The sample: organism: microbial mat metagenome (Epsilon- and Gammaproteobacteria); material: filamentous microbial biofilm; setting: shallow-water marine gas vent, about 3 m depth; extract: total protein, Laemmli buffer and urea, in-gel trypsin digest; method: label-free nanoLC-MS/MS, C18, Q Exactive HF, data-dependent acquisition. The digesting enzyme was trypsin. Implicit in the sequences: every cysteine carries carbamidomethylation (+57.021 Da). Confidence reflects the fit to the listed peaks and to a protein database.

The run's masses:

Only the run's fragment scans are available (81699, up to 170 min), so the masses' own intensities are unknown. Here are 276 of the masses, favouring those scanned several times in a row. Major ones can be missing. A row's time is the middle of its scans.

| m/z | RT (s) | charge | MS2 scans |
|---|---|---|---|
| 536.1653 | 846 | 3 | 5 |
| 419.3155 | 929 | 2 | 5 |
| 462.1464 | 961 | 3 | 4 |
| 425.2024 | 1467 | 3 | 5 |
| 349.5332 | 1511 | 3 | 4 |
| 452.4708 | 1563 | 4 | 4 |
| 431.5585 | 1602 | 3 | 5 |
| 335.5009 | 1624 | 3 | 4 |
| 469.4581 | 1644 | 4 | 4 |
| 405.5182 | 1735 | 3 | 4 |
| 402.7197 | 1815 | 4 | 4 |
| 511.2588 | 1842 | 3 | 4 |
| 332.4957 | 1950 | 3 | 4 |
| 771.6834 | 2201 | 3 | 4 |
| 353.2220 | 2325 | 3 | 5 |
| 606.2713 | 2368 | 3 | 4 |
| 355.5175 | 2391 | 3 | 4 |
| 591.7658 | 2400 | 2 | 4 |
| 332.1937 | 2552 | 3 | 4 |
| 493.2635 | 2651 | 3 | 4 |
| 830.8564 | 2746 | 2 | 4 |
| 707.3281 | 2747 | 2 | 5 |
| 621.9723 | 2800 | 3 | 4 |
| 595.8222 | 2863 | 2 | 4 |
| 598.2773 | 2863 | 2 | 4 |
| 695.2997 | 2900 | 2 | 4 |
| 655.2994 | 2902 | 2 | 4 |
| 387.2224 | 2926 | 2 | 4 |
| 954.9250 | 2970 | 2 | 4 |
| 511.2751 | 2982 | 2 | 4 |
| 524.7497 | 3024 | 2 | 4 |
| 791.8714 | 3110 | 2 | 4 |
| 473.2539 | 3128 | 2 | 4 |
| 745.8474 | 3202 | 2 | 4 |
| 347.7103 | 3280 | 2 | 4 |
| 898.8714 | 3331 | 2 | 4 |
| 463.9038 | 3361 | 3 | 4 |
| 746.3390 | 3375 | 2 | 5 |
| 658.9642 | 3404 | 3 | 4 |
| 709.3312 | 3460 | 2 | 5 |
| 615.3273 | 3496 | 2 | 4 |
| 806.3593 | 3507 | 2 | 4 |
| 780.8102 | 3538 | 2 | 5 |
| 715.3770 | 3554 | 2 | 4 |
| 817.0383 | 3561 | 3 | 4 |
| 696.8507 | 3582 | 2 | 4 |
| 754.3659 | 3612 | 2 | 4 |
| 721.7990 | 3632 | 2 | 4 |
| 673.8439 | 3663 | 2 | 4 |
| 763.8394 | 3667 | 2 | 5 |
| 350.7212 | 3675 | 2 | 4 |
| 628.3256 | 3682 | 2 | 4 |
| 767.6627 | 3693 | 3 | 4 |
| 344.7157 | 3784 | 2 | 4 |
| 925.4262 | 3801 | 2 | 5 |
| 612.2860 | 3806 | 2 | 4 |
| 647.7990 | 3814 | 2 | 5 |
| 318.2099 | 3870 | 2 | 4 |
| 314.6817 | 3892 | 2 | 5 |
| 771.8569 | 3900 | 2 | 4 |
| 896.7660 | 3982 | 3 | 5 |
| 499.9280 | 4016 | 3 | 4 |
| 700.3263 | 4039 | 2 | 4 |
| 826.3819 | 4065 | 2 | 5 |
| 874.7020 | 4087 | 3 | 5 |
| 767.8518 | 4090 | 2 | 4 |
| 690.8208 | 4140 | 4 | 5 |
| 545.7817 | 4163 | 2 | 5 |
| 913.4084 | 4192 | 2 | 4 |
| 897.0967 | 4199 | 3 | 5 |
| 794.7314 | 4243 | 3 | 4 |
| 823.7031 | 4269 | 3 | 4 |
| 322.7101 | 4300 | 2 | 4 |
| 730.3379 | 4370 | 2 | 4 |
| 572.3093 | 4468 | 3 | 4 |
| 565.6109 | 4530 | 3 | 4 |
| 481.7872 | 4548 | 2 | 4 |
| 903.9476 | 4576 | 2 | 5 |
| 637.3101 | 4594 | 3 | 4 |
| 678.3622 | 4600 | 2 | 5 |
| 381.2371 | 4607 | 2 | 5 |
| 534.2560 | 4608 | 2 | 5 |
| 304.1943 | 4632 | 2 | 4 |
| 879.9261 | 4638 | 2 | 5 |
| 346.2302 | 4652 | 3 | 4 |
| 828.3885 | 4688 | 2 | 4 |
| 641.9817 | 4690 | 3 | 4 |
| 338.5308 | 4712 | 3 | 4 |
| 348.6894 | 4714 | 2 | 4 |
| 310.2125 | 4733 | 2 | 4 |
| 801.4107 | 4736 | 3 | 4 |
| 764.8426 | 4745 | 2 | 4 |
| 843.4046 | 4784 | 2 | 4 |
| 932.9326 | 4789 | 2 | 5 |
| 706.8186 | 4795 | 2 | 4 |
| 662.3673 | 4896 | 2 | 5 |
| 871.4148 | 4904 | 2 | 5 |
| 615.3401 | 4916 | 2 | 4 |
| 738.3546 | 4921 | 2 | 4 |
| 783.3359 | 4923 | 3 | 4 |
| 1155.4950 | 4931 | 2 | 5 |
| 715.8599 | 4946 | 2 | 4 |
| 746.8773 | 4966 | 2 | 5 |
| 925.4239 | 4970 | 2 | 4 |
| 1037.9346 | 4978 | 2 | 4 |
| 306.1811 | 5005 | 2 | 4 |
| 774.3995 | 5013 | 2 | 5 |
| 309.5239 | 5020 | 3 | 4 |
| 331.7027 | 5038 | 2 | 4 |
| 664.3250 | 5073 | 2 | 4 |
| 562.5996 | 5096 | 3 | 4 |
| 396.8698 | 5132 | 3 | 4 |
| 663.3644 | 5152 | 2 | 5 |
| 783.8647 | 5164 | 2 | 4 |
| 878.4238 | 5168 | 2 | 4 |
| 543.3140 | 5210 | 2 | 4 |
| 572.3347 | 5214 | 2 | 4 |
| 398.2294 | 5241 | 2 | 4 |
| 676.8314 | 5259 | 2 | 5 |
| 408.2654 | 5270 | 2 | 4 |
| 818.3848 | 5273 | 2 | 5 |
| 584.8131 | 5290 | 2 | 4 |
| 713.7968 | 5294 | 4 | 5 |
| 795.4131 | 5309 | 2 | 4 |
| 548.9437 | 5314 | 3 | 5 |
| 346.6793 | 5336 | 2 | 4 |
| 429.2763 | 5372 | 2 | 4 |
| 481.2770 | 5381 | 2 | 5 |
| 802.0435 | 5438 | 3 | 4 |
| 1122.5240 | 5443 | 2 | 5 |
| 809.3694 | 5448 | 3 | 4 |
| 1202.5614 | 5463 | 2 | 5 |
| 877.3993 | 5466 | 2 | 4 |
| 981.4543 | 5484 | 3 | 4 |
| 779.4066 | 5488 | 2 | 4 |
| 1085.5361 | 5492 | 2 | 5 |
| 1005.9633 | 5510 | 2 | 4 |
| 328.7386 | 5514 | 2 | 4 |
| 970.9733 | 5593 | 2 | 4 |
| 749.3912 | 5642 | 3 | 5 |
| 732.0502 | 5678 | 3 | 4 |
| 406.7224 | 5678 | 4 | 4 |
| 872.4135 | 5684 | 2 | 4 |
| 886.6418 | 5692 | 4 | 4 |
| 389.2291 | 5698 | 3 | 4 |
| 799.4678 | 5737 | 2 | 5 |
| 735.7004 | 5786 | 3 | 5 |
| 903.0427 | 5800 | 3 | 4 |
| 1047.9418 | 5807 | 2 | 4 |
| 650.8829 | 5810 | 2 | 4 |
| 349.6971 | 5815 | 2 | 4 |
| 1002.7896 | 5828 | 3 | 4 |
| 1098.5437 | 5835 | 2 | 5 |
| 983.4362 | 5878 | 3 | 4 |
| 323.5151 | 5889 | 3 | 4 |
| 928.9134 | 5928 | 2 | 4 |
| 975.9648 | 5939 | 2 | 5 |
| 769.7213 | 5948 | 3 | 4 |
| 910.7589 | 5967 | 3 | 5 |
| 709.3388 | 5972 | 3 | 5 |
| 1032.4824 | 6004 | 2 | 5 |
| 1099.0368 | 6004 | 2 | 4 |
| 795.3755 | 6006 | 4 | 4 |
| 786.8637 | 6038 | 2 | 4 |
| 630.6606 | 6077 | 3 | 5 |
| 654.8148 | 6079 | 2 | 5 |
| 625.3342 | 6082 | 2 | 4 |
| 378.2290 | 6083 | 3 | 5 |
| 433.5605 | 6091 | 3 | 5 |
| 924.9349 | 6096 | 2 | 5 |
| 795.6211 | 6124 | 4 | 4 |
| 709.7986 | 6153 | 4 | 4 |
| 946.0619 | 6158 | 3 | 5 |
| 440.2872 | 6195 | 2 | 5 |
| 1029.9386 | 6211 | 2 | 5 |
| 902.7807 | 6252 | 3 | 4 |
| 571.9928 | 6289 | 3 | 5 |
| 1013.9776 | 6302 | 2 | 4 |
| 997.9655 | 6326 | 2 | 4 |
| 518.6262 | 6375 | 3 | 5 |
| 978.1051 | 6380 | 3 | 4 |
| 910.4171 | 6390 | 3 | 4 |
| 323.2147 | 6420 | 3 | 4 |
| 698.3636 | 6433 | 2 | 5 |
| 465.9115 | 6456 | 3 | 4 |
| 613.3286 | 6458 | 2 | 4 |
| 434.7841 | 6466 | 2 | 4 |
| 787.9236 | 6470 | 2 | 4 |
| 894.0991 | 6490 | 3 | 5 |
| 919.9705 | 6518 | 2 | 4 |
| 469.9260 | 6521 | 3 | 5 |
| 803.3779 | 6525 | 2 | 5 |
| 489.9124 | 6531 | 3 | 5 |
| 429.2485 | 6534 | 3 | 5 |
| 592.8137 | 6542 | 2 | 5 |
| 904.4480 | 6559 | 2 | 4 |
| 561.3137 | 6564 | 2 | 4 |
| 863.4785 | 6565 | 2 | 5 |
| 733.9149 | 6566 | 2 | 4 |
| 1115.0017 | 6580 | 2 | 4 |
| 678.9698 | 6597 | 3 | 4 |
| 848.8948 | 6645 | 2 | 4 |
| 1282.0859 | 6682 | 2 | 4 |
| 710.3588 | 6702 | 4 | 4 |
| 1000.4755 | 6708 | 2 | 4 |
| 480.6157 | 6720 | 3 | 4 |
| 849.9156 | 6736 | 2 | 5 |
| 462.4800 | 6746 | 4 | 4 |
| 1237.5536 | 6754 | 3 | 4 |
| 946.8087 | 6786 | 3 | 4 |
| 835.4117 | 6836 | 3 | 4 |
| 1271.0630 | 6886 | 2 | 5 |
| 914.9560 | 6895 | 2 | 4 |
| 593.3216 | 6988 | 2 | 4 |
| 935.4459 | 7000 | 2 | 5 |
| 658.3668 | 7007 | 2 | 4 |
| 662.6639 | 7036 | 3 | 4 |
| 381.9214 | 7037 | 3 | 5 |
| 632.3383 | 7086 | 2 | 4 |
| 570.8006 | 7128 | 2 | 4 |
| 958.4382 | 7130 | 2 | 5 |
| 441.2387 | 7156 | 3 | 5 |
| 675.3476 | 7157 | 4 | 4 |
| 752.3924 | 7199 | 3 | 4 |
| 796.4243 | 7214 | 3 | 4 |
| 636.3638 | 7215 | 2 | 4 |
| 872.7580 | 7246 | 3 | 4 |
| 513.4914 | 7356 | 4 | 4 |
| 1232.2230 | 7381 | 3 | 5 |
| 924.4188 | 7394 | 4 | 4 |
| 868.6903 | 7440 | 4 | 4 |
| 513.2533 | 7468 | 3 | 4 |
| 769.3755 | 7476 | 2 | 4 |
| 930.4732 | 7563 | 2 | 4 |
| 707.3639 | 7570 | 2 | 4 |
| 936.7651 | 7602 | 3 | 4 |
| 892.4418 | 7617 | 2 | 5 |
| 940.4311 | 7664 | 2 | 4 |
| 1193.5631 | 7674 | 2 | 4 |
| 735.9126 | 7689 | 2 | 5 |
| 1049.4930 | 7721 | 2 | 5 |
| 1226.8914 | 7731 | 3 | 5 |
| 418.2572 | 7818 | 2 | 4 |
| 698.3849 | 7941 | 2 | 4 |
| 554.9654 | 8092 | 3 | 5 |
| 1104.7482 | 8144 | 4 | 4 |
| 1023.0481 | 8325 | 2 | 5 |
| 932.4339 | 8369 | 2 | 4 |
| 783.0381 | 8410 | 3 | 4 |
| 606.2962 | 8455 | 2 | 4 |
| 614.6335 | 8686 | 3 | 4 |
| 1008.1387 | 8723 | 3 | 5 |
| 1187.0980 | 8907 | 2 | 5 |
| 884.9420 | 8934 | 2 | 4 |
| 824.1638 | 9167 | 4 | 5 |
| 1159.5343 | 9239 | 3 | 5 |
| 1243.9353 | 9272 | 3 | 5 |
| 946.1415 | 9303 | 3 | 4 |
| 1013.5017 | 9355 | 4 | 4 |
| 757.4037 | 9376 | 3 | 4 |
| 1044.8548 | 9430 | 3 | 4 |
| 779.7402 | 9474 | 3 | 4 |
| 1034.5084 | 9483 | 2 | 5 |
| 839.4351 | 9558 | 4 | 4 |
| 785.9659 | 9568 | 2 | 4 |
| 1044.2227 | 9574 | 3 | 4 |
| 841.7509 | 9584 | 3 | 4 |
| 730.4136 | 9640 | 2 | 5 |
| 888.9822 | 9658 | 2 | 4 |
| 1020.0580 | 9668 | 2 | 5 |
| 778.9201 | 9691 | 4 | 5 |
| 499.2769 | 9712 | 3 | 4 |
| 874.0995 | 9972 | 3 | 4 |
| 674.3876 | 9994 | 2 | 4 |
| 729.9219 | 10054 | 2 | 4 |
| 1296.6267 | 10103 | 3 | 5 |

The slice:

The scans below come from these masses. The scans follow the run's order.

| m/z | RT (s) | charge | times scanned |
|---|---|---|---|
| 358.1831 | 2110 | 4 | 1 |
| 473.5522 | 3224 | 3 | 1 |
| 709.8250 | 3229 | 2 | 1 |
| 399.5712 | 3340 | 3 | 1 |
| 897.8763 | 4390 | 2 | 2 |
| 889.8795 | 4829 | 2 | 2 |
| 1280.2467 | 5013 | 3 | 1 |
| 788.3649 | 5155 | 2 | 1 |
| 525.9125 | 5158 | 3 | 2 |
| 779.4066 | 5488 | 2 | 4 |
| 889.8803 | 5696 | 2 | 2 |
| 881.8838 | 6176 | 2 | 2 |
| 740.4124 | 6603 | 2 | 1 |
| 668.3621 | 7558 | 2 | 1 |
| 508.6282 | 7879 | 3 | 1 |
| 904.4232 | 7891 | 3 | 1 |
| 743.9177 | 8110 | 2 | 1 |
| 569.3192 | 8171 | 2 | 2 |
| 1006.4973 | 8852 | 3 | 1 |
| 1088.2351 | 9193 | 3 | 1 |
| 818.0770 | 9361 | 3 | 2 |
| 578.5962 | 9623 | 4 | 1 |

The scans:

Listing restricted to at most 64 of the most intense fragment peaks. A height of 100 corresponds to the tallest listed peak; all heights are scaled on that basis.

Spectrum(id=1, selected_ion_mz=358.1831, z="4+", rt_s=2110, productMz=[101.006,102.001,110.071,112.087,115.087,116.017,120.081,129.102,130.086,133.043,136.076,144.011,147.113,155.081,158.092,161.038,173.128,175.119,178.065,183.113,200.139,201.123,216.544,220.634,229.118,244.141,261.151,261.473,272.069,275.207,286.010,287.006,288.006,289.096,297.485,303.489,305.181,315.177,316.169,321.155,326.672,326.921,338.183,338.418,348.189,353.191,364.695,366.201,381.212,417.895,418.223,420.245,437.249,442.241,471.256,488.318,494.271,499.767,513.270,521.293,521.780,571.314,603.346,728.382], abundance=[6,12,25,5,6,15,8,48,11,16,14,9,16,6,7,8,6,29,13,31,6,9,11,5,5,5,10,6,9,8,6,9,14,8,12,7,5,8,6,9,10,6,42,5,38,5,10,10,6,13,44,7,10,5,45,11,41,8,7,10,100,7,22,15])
Identified fragments: 175.119: y1, 338.183: y2, 437.249: y3, 494.271: y4, 316.169: y5^2, 728.382: y6, 364.695: y6^2, 471.256: y8^2, 521.780: y9^2, 348.189: y9^3, 158.092: y1-NH3, 321.155: y2-NH3, 513.270: y9-NH3^2, 133.043: a1, 315.177: TGR internal, 110.071: imm. H, 112.087: imm. R-NH3, 136.076: imm. Y
Peptide candidates:
#1 CNLTGRPHGVYR - very high

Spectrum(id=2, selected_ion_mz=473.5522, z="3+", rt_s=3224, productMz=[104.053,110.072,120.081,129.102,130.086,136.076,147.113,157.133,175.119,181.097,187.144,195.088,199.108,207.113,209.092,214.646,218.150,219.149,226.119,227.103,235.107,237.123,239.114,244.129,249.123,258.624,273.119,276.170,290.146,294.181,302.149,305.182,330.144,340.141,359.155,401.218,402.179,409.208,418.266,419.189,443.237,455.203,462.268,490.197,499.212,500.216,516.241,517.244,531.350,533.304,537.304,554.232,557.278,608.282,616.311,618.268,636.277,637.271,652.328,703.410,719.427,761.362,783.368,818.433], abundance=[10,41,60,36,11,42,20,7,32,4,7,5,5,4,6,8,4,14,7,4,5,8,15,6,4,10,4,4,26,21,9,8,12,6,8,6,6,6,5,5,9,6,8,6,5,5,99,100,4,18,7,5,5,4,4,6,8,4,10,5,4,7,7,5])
Identified fragments: 147.113: y1, 294.181: y2, 409.208: y3, 537.304: y4, 652.328: y5, 783.368: y6, 239.114: b2, 402.179: b3, 636.277: b5, 129.102: y1-H2O, 130.086: y1-NH3, 276.170: y2-H2O, 455.203: b4-H2O, 618.268: b5-H2O, 554.232: b9-H2O^2, 608.282: a5, 359.155: DKD internal, 490.197: MDKD internal, 104.053: imm. M, 110.072: imm. H, 120.081: imm. F, 136.076: imm. Y
Peptide candidates:
#1 HTYAYMDKDFK - very high

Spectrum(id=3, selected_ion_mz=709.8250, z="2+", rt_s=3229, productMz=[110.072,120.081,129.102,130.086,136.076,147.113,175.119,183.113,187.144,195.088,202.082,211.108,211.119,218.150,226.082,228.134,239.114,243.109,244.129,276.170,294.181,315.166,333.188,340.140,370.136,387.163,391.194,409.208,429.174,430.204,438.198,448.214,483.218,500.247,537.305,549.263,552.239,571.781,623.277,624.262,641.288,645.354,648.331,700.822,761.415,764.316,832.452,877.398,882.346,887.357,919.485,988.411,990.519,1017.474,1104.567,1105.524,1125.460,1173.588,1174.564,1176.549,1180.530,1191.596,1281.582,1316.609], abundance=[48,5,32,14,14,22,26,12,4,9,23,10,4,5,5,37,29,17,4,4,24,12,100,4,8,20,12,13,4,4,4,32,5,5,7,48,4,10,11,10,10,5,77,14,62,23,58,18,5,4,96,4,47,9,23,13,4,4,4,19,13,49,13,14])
The same neutral mass as scan 2, in a different charge state and at about the same time. Shared peaks include that scan's b2, y1, y2, y3 and y4.
Identified fragments: 147.113: y1, 294.181: y2, 409.208: y3, 537.305: y4, 1017.474: y8, 1180.530: y9, 1281.582: y10, 239.114: b2, 882.346: b7, 1125.460: b9, 129.102: y1-H2O, 130.086: y1-NH3, 276.170: y2-H2O, 391.194: y3-H2O, 211.119: a2, 700.822: p-H2O^2, 110.072: imm. H, 120.081: imm. F, 136.076: imm. Y
Peptide candidates:
#1 HTYAYMDKDFK - very high

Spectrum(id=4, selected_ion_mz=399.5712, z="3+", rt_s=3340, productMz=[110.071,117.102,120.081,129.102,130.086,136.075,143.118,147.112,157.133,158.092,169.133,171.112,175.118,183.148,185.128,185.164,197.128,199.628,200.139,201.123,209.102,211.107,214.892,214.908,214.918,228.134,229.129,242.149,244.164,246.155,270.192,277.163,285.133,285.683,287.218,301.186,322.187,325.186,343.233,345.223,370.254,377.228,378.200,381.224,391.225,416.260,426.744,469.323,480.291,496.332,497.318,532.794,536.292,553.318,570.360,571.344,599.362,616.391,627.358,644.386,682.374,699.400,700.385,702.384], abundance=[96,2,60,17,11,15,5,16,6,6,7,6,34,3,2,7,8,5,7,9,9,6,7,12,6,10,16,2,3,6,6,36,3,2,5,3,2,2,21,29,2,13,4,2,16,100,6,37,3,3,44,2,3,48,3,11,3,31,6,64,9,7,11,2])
Identified fragments: 175.118: y1, 246.155: y2, 345.223: y3, 416.260: y4, 553.318: y5, 277.163: y5^2, 700.385: y6, 270.192: b2, 199.628: b3^2, 497.318: b4, 644.386: b5, 391.225: b6^2, 426.744: b7^2, 158.092: y1-NH3, 229.129: y2-NH3, 536.292: y5-NH3, 381.224: b3-NH3, 480.291: b4-NH3, 627.358: b5-NH3, 370.254: a3, 469.323: a4, 616.391: a5, 143.118: AV-CO internal, 171.112: AV internal, 200.139: QV-CO internal, 209.102: HA internal, 228.134: QV internal, 242.149: LQ internal, 285.133: FH internal, 110.071: imm. H, 120.081: imm. F
Peptide candidates:
#1 RLQVFHAVAR - very high

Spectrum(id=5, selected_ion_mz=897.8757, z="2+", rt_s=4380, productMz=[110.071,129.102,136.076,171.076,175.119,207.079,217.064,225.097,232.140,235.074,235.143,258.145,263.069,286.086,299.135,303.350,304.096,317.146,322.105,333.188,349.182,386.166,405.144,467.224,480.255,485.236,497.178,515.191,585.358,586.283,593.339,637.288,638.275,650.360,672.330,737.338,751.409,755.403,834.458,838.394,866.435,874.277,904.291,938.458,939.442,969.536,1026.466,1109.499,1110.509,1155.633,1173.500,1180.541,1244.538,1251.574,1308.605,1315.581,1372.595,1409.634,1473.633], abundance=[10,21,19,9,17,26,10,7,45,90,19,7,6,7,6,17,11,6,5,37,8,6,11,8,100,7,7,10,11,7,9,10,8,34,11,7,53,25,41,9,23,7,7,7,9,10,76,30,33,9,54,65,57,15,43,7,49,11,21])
Identified fragments: 175.119: y1, 232.140: y2, 333.188: y3, 480.255: y4, 593.339: y5, 650.360: y6, 751.409: y7, 866.435: y8, 1026.466: y9, 1173.500: y10, 1244.538: y11, 1315.581: y12, 1372.595: y13, 1473.633: y14, 235.074: b2, 322.105: b3, 1109.499: y10-CH4SO, 1180.541: y11-CH4SO, 1251.574: y12-CH4SO, 1308.605: y13-CH4SO, 171.076: b2-CH4SO, 217.064: b2-H2O, 304.096: b3-H2O, 405.144: b4-H2O, 207.079: a2, 317.146: STGA internal, 1110.509: y10-CH4SO M+1
Peptide candidates:
#1 M(+15.99)SSTGAAM(+15.99)CDTGIFTGR - very high

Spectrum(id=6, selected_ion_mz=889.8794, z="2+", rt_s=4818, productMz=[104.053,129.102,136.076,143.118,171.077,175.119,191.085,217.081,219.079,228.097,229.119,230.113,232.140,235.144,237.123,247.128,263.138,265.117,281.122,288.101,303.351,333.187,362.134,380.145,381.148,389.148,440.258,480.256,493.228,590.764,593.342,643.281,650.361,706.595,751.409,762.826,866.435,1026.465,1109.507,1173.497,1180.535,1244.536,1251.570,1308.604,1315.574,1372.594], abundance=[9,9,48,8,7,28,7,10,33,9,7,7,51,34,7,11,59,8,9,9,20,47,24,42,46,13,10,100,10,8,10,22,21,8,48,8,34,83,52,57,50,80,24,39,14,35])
Against scan 5, the neutral mass is about 15.99 Da lighter. The peaks in common include that scan's y6, y7, y8, y9, y10, y11, y12 and y13. Shifted by that mass: that scan's b2 to 219.079.
Identified fragments: 175.119: y1, 232.140: y2, 333.187: y3, 480.256: y4, 593.342: y5, 650.361: y6, 751.409: y7, 866.435: y8, 1026.465: y9, 1173.497: y10, 1244.536: y11, 1315.574: y12, 1372.594: y13, 219.079: b2, 1109.507: y10-CH4SO, 1180.535: y11-CH4SO, 1251.570: y12-CH4SO, 1308.604: y13-CH4SO, 288.101: b3-H2O, 389.148: b4-H2O, 191.085: a2, 217.081: DT internal, 230.113: TGA internal, 104.053: imm. M
Peptide candidates:
#1 MSSTGAAM(+15.99)CDTGIFTGR - very high

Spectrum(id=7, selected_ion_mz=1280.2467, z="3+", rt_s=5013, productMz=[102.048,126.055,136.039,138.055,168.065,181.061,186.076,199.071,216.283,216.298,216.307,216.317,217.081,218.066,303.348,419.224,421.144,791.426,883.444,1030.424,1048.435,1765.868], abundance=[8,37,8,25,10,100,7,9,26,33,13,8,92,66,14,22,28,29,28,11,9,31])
Identified fragments: none
Peptide candidates: unknown

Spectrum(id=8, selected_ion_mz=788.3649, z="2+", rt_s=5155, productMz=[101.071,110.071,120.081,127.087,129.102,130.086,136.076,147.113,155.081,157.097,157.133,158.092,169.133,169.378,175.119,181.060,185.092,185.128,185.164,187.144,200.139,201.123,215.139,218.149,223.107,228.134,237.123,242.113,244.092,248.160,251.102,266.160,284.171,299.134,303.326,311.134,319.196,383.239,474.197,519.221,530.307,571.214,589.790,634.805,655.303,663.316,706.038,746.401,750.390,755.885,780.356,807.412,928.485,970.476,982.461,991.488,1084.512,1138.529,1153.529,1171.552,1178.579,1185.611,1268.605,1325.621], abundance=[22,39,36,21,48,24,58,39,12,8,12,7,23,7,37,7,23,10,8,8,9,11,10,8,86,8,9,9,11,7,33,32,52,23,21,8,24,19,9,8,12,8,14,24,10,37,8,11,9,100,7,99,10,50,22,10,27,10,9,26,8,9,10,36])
Identified fragments: 147.113: y1, 284.171: y2, 383.239: y3, 530.307: y4, 750.390: y6, 807.412: y7, 970.476: y8, 1084.512: y9, 1171.552: y10, 1268.605: y11, 634.805: y11^2, 1325.621: y12, 663.316: y12^2, 251.102: b2, 129.102: y1-H2O, 130.086: y1-NH3, 266.160: y2-H2O, 1153.529: y10-H2O, 474.197: b5-H2O, 223.107: a2, 127.087: GP-CO internal, 155.081: GP internal, 157.097: PS-CO internal, 185.092: PS internal, 242.113: GPS internal, 299.134: PSN internal, 519.221: PSNYG internal, 110.071: imm. H, 120.081: imm. F, 136.076: imm. Y
Peptide candidates:
#1 SYGPSNYGGYFVHK - very high

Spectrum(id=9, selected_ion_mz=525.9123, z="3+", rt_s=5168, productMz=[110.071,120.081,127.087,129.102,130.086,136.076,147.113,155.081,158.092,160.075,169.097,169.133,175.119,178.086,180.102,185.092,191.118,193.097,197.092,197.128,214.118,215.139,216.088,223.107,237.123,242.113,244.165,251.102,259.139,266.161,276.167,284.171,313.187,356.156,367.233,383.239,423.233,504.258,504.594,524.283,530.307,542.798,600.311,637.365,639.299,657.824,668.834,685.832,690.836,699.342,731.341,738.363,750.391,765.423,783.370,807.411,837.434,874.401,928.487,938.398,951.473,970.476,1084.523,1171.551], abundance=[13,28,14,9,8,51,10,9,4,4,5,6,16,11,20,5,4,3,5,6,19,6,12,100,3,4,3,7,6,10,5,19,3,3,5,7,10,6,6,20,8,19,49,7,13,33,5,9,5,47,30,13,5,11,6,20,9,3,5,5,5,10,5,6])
Same neutral mass as scan 8, at another charge and at about the same time. The peaks in common include that scan's y2, y3, y4, y6, y7, y8, y9 and y10.
Identified fragments: 147.113: y1, 284.171: y2, 383.239: y3, 530.307: y4, 750.391: y6, 807.411: y7, 970.476: y8, 1084.523: y9, 1171.551: y10, 251.102: b2, 129.102: y1-H2O, 130.086: y1-NH3, 266.161: y2-H2O, 223.107: a2, 242.113: GPS internal, 356.156: GPSN internal, 110.071: imm. H, 120.081: imm. F, 136.076: imm. Y
Peptide candidates:
#1 SYGPSNYGGYFVHK - very high

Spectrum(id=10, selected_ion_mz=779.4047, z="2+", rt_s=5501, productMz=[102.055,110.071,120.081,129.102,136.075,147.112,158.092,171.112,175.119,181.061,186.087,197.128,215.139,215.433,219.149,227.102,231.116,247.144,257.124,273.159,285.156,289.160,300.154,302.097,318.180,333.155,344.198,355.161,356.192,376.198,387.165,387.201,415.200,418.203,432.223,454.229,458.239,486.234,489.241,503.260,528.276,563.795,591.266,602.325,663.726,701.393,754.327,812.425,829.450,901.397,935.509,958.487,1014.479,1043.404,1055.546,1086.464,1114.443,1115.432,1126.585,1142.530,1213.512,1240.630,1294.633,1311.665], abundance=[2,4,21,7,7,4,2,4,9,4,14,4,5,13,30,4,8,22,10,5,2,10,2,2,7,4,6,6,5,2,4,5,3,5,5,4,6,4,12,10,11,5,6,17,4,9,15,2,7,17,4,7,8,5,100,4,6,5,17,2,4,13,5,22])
Identified fragments: 175.119: y1, 289.160: y2, 418.203: y3, 489.241: y4, 602.325: y5, 701.393: y6, 829.450: y7, 958.487: y8, 1055.546: y9, 528.276: y9^2, 1126.585: y10, 563.795: y10^2, 1240.630: y11, 1311.665: y12, 247.144: b2, 318.180: b3, 432.223: b4, 503.260: b5, 158.092: y1-NH3, 812.425: y7-NH3, 1294.633: y12-NH3, 415.200: b4-NH3, 486.234: b5-NH3, 219.149: a2, 171.112: VA internal, 186.087: AN internal, 227.102: PE internal, 257.124: ANA internal, 285.156: VAN internal, 355.161: PEQ internal, 356.192: VANA internal, 454.229: PEQV internal, 102.055: imm. E, 120.081: imm. F
Peptide candidates:
#1 FVANAPEQVIAENR - very high

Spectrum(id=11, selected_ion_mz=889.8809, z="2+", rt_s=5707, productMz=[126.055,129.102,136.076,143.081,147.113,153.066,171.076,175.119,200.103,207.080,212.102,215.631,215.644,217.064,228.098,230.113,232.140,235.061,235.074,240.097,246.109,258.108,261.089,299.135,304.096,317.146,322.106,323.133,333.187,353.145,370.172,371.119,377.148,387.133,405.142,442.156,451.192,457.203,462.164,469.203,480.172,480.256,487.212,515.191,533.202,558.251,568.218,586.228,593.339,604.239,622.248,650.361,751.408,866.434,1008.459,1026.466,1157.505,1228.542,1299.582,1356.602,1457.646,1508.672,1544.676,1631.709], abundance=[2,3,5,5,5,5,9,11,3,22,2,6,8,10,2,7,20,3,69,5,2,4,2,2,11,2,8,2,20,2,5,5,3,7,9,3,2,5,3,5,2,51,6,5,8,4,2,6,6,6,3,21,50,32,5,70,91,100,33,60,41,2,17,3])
The same precursor as scan 6, but 15 min later. A modification may sit on another residue here, which would move the fragments between the two sites. Recurring here: scan 6's y2, y3, y4, y5, y6, y7, y8 and y9.
Identified fragments: 175.119: y1, 232.140: y2, 333.187: y3, 480.256: y4, 593.339: y5, 650.361: y6, 751.408: y7, 866.434: y8, 1026.466: y9, 1157.505: y10, 1228.542: y11, 1299.582: y12, 1356.602: y13, 1457.646: y14, 1544.676: y15, 1631.709: y16, 235.074: b2, 322.106: b3, 480.172: b5, 622.248: b7, 1008.459: y9-H2O, 171.076: b2-CH4SO, 217.064: b2-H2O, 258.108: b3-CH4SO, 304.096: b3-H2O, 405.142: b4-H2O, 462.164: b5-H2O, 487.212: b6-CH4SO, 533.202: b6-H2O, 558.251: b7-CH4SO, 604.239: b7-H2O, 207.080: a2, 143.081: AA internal, 200.103: GAA internal, 212.102: TGA-H2O internal, 228.098: STG-H2O internal, 230.113: TGA internal, 246.109: STG internal, 317.146: STGA internal
Peptide candidates:
#1 M(+15.99)SSTGAAMCDTGIFTGR - very high

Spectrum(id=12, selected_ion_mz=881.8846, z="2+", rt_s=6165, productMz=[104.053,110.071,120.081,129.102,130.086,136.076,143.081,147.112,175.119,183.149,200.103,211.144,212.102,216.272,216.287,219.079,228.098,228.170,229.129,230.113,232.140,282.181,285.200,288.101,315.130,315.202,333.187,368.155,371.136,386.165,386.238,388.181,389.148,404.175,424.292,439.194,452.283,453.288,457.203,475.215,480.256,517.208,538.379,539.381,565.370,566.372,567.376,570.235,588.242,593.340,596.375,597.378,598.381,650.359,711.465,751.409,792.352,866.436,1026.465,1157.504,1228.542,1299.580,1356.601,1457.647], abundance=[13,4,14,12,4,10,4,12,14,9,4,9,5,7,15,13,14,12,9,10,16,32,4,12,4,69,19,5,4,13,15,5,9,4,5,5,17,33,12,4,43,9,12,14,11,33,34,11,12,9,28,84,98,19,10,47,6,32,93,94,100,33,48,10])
Against scan 6, this peptide measures about 15.99 Da lighter. Recurring here: scan 6's y2, y3, y4, y5, y6, y7, y8 and y9. Moved by the same mass: that scan's y10 to 1157.504, y11 to 1228.542, y12 to 1299.580, y13 to 1356.601.
Identified fragments: 175.119: y1, 232.140: y2, 333.187: y3, 480.256: y4, 593.340: y5, 650.359: y6, 751.409: y7, 866.436: y8, 1026.465: y9, 1157.504: y10, 1228.542: y11, 1299.580: y12, 1356.601: y13, 1457.647: y14, 219.079: b2, 288.101: b3-H2O, 389.148: b4-H2O, 517.208: b6-H2O, 588.242: b7-H2O, 143.081: AA internal, 200.103: GAA internal, 212.102: TGA-H2O internal, 230.113: TGA internal, 104.053: imm. M, 120.081: imm. F
Peptide candidates:
#1 MSSTGAAMCDTGIFTGR - very high

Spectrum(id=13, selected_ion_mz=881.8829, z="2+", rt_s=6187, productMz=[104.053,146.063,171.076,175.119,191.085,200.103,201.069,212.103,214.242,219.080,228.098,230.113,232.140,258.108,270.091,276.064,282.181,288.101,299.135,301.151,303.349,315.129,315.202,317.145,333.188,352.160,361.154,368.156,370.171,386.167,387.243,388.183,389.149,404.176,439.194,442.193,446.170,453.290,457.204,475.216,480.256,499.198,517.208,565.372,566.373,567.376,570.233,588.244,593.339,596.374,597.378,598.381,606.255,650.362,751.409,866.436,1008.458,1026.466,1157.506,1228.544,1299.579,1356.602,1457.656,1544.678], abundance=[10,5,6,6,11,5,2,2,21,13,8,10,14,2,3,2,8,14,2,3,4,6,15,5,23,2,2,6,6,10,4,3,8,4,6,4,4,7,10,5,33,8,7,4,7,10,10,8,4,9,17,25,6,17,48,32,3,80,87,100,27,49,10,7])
Same precursor as scan 12 and at about the same time. Recurring here: that scan's y7, y8, y9, y10, y11, y12, y13 and y14.
Identified fragments: 175.119: y1, 232.140: y2, 333.188: y3, 480.256: y4, 593.339: y5, 650.362: y6, 751.409: y7, 866.436: y8, 1026.466: y9, 1157.506: y10, 1228.544: y11, 1299.579: y12, 1356.602: y13, 1457.656: y14, 1544.678: y15, 219.080: b2, 606.255: b7, 1008.458: y9-H2O, 201.069: b2-H2O, 288.101: b3-H2O, 389.149: b4-H2O, 446.170: b5-H2O, 517.208: b6-H2O, 588.244: b7-H2O, 191.085: a2, 200.103: GAA internal, 212.103: TGA-H2O internal, 230.113: TGA internal, 276.064: CD internal, 301.151: TGAA internal, 317.145: STGA internal, 104.053: imm. M
Peptide candidates:
#1 MSSTGAAMCDTGIFTGR - very high

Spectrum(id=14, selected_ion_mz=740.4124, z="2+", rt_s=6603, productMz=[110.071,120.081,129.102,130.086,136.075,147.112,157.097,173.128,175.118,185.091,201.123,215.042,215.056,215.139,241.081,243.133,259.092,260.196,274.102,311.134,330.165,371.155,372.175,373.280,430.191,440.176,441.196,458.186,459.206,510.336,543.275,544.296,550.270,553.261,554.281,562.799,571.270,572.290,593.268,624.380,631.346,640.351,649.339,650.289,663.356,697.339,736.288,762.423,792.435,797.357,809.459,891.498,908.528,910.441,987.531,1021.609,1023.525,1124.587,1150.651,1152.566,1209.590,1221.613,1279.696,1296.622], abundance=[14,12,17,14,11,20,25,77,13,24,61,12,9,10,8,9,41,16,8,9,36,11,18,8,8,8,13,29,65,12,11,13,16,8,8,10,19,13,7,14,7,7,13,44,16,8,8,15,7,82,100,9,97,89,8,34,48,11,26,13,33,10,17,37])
Identified fragments: 147.112: y1, 260.196: y2, 373.280: y3, 510.336: y4, 624.380: y5, 809.459: y7, 908.528: y8, 1021.609: y9, 1150.651: y10, 1279.696: y11, 640.351: y11^2, 201.123: b2, 330.165: b3, 459.206: b4, 572.290: b5, 129.102: y1-H2O, 130.086: y1-NH3, 792.435: y7-NH3, 891.498: y8-NH3, 631.346: y11-H2O^2, 441.196: b4-H2O, 173.128: a2, 544.296: a5, 157.097: VG internal, 215.139: LE-CO internal, 241.081: EE-H2O internal, 243.133: LE internal, 259.092: EE internal, 372.175: LEE internal, 110.071: imm. H
Peptide candidates:
#1 SLEEIVGQNHLLK - very high

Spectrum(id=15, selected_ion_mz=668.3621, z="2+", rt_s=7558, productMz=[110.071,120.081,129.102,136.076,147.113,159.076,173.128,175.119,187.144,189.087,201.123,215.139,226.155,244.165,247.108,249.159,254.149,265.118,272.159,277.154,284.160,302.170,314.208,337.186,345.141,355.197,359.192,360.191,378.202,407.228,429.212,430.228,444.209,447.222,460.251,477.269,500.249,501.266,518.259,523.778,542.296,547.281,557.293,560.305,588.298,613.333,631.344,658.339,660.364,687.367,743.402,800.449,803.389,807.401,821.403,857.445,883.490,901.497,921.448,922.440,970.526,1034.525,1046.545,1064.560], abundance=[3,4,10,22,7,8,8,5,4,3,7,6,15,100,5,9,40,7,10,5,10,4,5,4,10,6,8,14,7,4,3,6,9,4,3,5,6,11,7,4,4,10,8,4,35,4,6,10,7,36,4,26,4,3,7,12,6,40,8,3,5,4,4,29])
Identified fragments: 147.113: y1, 244.165: y2, 359.192: y3, 430.228: y4, 501.266: y5, 588.298: y6, 687.367: y7, 800.449: y8, 901.497: y9, 1064.560: y10, 159.076: b2, 272.159: b3, 129.102: y1-H2O, 226.155: y2-H2O, 883.490: y9-H2O, 1046.545: y10-H2O, 523.778: y10-H2O^2, 254.149: b3-H2O, 518.259: b5-H2O, 631.344: b6-H2O, 187.144: TI-CO internal, 215.139: TI internal, 247.108: YT-H2O internal, 249.159: IY-CO internal, 265.118: YT internal, 277.154: IY internal, 314.208: TLV internal, 345.141: SAAD internal, 360.191: TIY-H2O internal, 378.202: TIY internal, 477.269: YTLV internal, 136.076: imm. Y
Peptide candidates:
#1 GTIYTLVSAADPK - very high

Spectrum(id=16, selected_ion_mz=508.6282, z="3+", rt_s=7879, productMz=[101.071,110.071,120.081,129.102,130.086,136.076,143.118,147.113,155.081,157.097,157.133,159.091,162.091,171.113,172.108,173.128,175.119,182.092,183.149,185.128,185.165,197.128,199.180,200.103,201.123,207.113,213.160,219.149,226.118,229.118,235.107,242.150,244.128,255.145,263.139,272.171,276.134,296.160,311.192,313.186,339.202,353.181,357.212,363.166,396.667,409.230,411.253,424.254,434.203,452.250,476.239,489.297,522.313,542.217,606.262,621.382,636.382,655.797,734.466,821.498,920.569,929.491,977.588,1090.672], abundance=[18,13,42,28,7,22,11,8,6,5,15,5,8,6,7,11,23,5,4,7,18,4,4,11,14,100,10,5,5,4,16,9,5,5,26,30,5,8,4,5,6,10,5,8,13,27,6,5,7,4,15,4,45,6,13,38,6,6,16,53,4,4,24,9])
Identified fragments: 175.119: y1, 272.171: y2, 409.230: y3, 522.313: y4, 621.382: y5, 311.192: y5^2, 734.466: y6, 821.498: y7, 411.253: y7^2, 920.569: y8, 977.588: y9, 489.297: y9^2, 1090.672: y10, 235.107: b2, 363.166: b3, 434.203: b4, 255.145: y2-NH3, 636.382: y12-H2O^2, 207.113: a2, 129.102: GV-CO internal, 143.118: LG-CO internal, 157.097: GV internal, 157.133: AL-CO internal, 171.113: LG internal, 172.108: QA-CO internal, 173.128: SL-CO internal, 185.128: AL internal, 185.165: LV-CO internal, 200.103: QA internal, 201.123: SL internal, 213.160: LV internal, 226.118: GVS-H2O internal, 242.150: ALG internal, 244.128: GVS internal, 276.134: FQ internal, 313.186: QAL internal, 357.212: LGVS internal, 101.071: imm. Q, 110.071: imm. H, 120.081: imm. F
Peptide candidates:
#1 SFQALGVSLVIHPR - very high

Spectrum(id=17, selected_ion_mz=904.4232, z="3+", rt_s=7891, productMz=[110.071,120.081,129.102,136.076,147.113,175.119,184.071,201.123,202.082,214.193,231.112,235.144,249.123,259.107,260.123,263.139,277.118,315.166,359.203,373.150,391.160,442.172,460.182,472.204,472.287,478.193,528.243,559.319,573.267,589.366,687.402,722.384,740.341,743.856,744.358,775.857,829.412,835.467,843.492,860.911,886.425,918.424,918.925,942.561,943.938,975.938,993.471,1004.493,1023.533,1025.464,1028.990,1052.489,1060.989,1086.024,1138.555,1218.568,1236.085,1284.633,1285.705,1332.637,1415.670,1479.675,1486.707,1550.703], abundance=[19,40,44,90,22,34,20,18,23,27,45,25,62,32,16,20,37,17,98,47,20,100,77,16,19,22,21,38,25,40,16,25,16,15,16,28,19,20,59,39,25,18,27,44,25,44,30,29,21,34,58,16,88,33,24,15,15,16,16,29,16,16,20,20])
Identified fragments: 175.119: y1, 359.203: y3, 472.287: y4, 559.319: y5, 722.384: y6, 835.467: y7, 1023.533: y9, 1138.555: y10, 1332.637: y12, 1479.675: y13, 740.341: y13^2, 1550.703: y14, 775.857: y14^2, 860.911: y16^2, 918.424: y17^2, 975.938: y18^2, 1025.464: y19^2, 277.118: b2, 391.160: b3, 1415.670: y13-CH4SO, 1486.707: y14-CH4SO, 743.856: y14-CH4SO^2, 886.425: y17-CH4SO^2, 943.938: y18-CH4SO^2, 993.471: y19-CH4SO^2, 259.107: b2-H2O, 373.150: b3-H2O, 744.358: b7-NH3, 249.123: a2, 201.123: SL internal, 110.071: imm. H, 120.081: imm. F, 136.076: imm. Y, 918.925: y17^2 M+1
Peptide candidates:
#1 EFNTIGVDDGIAM(+15.99)GHDGMLYSLPSR - very high

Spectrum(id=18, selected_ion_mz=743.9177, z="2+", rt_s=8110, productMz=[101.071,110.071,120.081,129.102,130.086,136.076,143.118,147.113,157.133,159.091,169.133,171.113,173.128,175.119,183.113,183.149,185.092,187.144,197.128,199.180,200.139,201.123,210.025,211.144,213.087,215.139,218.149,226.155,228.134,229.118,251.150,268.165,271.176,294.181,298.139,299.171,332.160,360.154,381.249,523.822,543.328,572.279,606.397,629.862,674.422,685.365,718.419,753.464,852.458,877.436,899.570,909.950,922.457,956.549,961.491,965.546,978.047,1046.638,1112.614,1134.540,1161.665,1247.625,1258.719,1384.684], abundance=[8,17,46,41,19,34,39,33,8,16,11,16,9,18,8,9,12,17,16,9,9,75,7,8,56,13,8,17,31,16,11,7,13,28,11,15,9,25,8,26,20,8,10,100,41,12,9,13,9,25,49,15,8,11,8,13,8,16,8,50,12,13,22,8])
Identified fragments: 147.113: y1, 294.181: y2, 674.422: y6, 899.570: y8, 1046.638: y9, 523.822: y9^2, 1161.665: y10, 1258.719: y11, 629.862: y11^2, 229.118: b2, 129.102: y1-H2O, 130.086: y1-NH3, 201.123: a2, 268.165: PGI internal, 360.154: PDF internal, 381.249: PGII internal, 606.397: PKPGII internal, 120.081: imm. F
Peptide candidates:
#1 DIPDFPKPGIIFK - very high

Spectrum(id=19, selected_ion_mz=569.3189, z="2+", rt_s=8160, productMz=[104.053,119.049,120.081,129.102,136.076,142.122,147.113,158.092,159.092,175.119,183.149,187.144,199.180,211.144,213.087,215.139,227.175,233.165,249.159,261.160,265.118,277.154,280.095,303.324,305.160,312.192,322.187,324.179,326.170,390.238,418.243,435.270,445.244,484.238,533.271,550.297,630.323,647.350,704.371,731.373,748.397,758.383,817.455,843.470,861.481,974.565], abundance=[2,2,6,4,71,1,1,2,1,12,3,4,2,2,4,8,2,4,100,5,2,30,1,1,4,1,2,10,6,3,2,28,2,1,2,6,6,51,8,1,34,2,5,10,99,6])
Identified fragments: 175.119: y1, 322.187: y2, 435.270: y3, 550.297: y4, 647.350: y5, 324.179: y5^2, 748.397: y6, 861.481: y7, 974.565: y8, 277.154: b2, 390.238: b3, 158.092: y1-NH3, 305.160: y2-NH3, 418.243: y3-NH3, 533.271: y4-NH3, 630.323: y5-NH3, 731.373: y6-NH3, 843.470: y7-H2O, 249.159: a2, 187.144: LT-CO internal, 199.180: IL-CO internal, 213.087: PD internal, 215.139: LT internal, 227.175: IL internal, 233.165: IF-CO internal, 261.160: IF internal, 312.192: LTP internal, 326.170: PDI internal, 120.081: imm. F, 136.076: imm. Y
Peptide candidates:
#1 YILTPDIFR - very high

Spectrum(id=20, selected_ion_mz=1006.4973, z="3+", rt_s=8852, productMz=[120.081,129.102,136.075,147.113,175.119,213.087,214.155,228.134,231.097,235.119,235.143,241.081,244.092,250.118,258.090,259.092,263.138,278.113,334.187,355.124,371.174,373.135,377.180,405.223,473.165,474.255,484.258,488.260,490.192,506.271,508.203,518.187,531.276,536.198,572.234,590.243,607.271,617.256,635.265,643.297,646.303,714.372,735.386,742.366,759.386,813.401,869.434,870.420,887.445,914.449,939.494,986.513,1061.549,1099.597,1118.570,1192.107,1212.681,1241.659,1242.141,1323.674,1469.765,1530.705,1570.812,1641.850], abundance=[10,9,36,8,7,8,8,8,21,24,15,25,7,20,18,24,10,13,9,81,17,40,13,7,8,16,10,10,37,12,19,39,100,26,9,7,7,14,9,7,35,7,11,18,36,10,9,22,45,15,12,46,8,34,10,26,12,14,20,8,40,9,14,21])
Identified fragments: 1641.850: y16, 939.494: y18^2, 1061.549: y20^2, 1118.570: y21^2, 1192.107: y22^2, 1241.659: y23^2, 259.092: b2, 373.135: b3, 536.198: b4, 635.265: b5, 241.081: b2-H2O, 355.124: b3-H2O, 518.187: b4-H2O, 617.256: b5-H2O, 231.097: a2, 508.203: a4, 607.271: a5, 334.187: PHV internal, 377.180: NYV internal, 120.081: imm. F, 136.075: imm. Y
Peptide candidates:
#1 EENYVFNFPHVGTPSILVQLDGPTDKT - high

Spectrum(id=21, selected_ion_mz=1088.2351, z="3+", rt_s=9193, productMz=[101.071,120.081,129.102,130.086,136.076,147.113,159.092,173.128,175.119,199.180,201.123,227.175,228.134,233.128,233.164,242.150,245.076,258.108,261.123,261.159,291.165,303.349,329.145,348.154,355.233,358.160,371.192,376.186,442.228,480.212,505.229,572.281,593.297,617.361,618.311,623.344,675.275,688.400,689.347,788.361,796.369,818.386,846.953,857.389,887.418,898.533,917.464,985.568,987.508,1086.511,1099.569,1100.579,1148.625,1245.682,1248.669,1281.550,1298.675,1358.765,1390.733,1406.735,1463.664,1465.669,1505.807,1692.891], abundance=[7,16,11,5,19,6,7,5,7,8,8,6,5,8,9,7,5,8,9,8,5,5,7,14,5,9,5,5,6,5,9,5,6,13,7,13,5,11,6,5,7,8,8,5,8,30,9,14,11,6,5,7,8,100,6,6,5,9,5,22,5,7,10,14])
Identified fragments: 147.113: y1, 291.165: y3, 617.361: y7, 688.400: y8, 898.533: y10, 985.568: y11, 1148.625: y12, 1245.682: y13, 623.344: y13^2, 1358.765: y14, 261.159: b2, 376.186: b3, 505.229: b4, 618.311: b5, 689.347: b6, 818.386: b7, 917.464: b8, 1463.664: b12, 796.369: b13^2, 129.102: y1-H2O, 130.086: y1-NH3, 887.418: b15-H2O^2, 233.164: a2, 173.128: IS-CO internal, 199.180: LL-CO internal, 201.123: IS internal, 227.175: LL internal, 233.128: PY-CO internal, 242.150: QI internal, 245.076: DE internal, 258.108: EQ internal, 261.123: PY internal, 348.154: PYS internal, 358.160: LDE internal, 371.192: EQI internal, 101.071: imm. Q, 120.081: imm. F, 136.076: imm. Y
Peptide candidates:
#1 FLDELAEVCEKEQISLLPYSPLAGGVLSGK - very high

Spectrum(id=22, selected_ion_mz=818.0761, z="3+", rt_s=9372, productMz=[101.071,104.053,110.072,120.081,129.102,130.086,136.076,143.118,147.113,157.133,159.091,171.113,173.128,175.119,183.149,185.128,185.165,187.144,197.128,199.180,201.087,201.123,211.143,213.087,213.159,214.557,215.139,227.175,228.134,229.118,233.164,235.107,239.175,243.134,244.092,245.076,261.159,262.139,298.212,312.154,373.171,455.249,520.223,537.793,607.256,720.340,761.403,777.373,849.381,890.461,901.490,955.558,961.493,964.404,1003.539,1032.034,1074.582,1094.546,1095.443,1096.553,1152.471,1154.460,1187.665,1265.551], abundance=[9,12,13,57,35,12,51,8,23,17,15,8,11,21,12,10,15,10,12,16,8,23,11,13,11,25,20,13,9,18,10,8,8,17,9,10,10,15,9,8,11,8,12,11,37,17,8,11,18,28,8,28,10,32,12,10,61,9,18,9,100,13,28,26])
Identified fragments: none
Peptide candidates: no peptide assigned

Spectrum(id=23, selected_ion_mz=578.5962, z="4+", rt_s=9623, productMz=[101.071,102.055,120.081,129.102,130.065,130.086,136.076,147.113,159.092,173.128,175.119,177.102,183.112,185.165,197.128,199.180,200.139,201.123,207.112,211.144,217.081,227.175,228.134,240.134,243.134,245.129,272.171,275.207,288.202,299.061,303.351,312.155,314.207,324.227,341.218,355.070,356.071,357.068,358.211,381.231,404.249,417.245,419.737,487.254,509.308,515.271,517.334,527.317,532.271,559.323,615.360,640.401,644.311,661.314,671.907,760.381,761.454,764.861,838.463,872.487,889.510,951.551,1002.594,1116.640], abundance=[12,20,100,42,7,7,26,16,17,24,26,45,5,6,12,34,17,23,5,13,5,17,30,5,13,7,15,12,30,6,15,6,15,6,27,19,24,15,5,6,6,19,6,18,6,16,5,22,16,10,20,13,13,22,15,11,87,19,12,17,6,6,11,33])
Identified fragments: 147.113: y1, 275.207: y2, 404.249: y3, 517.334: y4, 761.454: y6, 381.231: y6^2, 889.510: y7, 1002.594: y8, 1116.640: y9, 615.360: y10^2, 671.907: y11^2, 159.092: b3^2, 527.317: b5, 640.401: b6, 129.102: y1-H2O, 130.086: y1-NH3, 872.487: y7-NH3, 509.308: b5-H2O, 838.463: b8-H2O, 419.737: b8-H2O^2, 951.551: b9-H2O, 314.207: SIL internal, 324.227: PLI internal, 341.218: LIN internal, 358.211: PFL internal, 487.254: PFLE internal, 101.071: imm. Q, 102.055: imm. E, 120.081: imm. F
Peptide candidates:
#1 TSKPLIESILINLQPFLEKK - very high

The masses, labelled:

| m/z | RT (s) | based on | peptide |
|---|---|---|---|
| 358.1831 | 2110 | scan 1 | CNLTGRPHGVYR |
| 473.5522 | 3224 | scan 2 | HTYAYMDKDFK |
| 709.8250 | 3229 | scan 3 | HTYAYMDKDFK |
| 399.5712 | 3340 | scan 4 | RLQVFHAVAR |
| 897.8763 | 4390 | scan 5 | M(+15.99)SSTGAAM(+15.99)CDTGIFTGR |
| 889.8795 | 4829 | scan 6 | MSSTGAAM(+15.99)CDTGIFTGR |
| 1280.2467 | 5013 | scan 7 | no label |
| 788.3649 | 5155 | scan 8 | SYGPSNYGGYFVHK |
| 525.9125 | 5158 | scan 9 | SYGPSNYGGYFVHK |
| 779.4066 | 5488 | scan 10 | FVANAPEQVIAENR |
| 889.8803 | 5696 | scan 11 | M(+15.99)SSTGAAMCDTGIFTGR |
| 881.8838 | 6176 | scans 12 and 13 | MSSTGAAMCDTGIFTGR |
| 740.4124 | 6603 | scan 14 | SLEEIVGQNHLLK |
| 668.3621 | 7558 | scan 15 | GTIYTLVSAADPK |
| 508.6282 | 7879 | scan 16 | SFQALGVSLVIHPR |
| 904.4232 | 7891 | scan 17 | EFNTIGVDDGIAM(+15.99)GHDGMLYSLPSR |
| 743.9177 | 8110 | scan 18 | DIPDFPKPGIIFK |
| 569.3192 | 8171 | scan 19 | YILTPDIFR |
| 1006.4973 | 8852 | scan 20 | EENYVFNFPHVGTPSILVQLDGPTDKT |
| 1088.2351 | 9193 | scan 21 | FLDELAEVCEKEQISLLPYSPLAGGVLSGK |
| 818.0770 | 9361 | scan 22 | no label |
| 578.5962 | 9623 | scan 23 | TSKPLIESILINLQPFLEKK |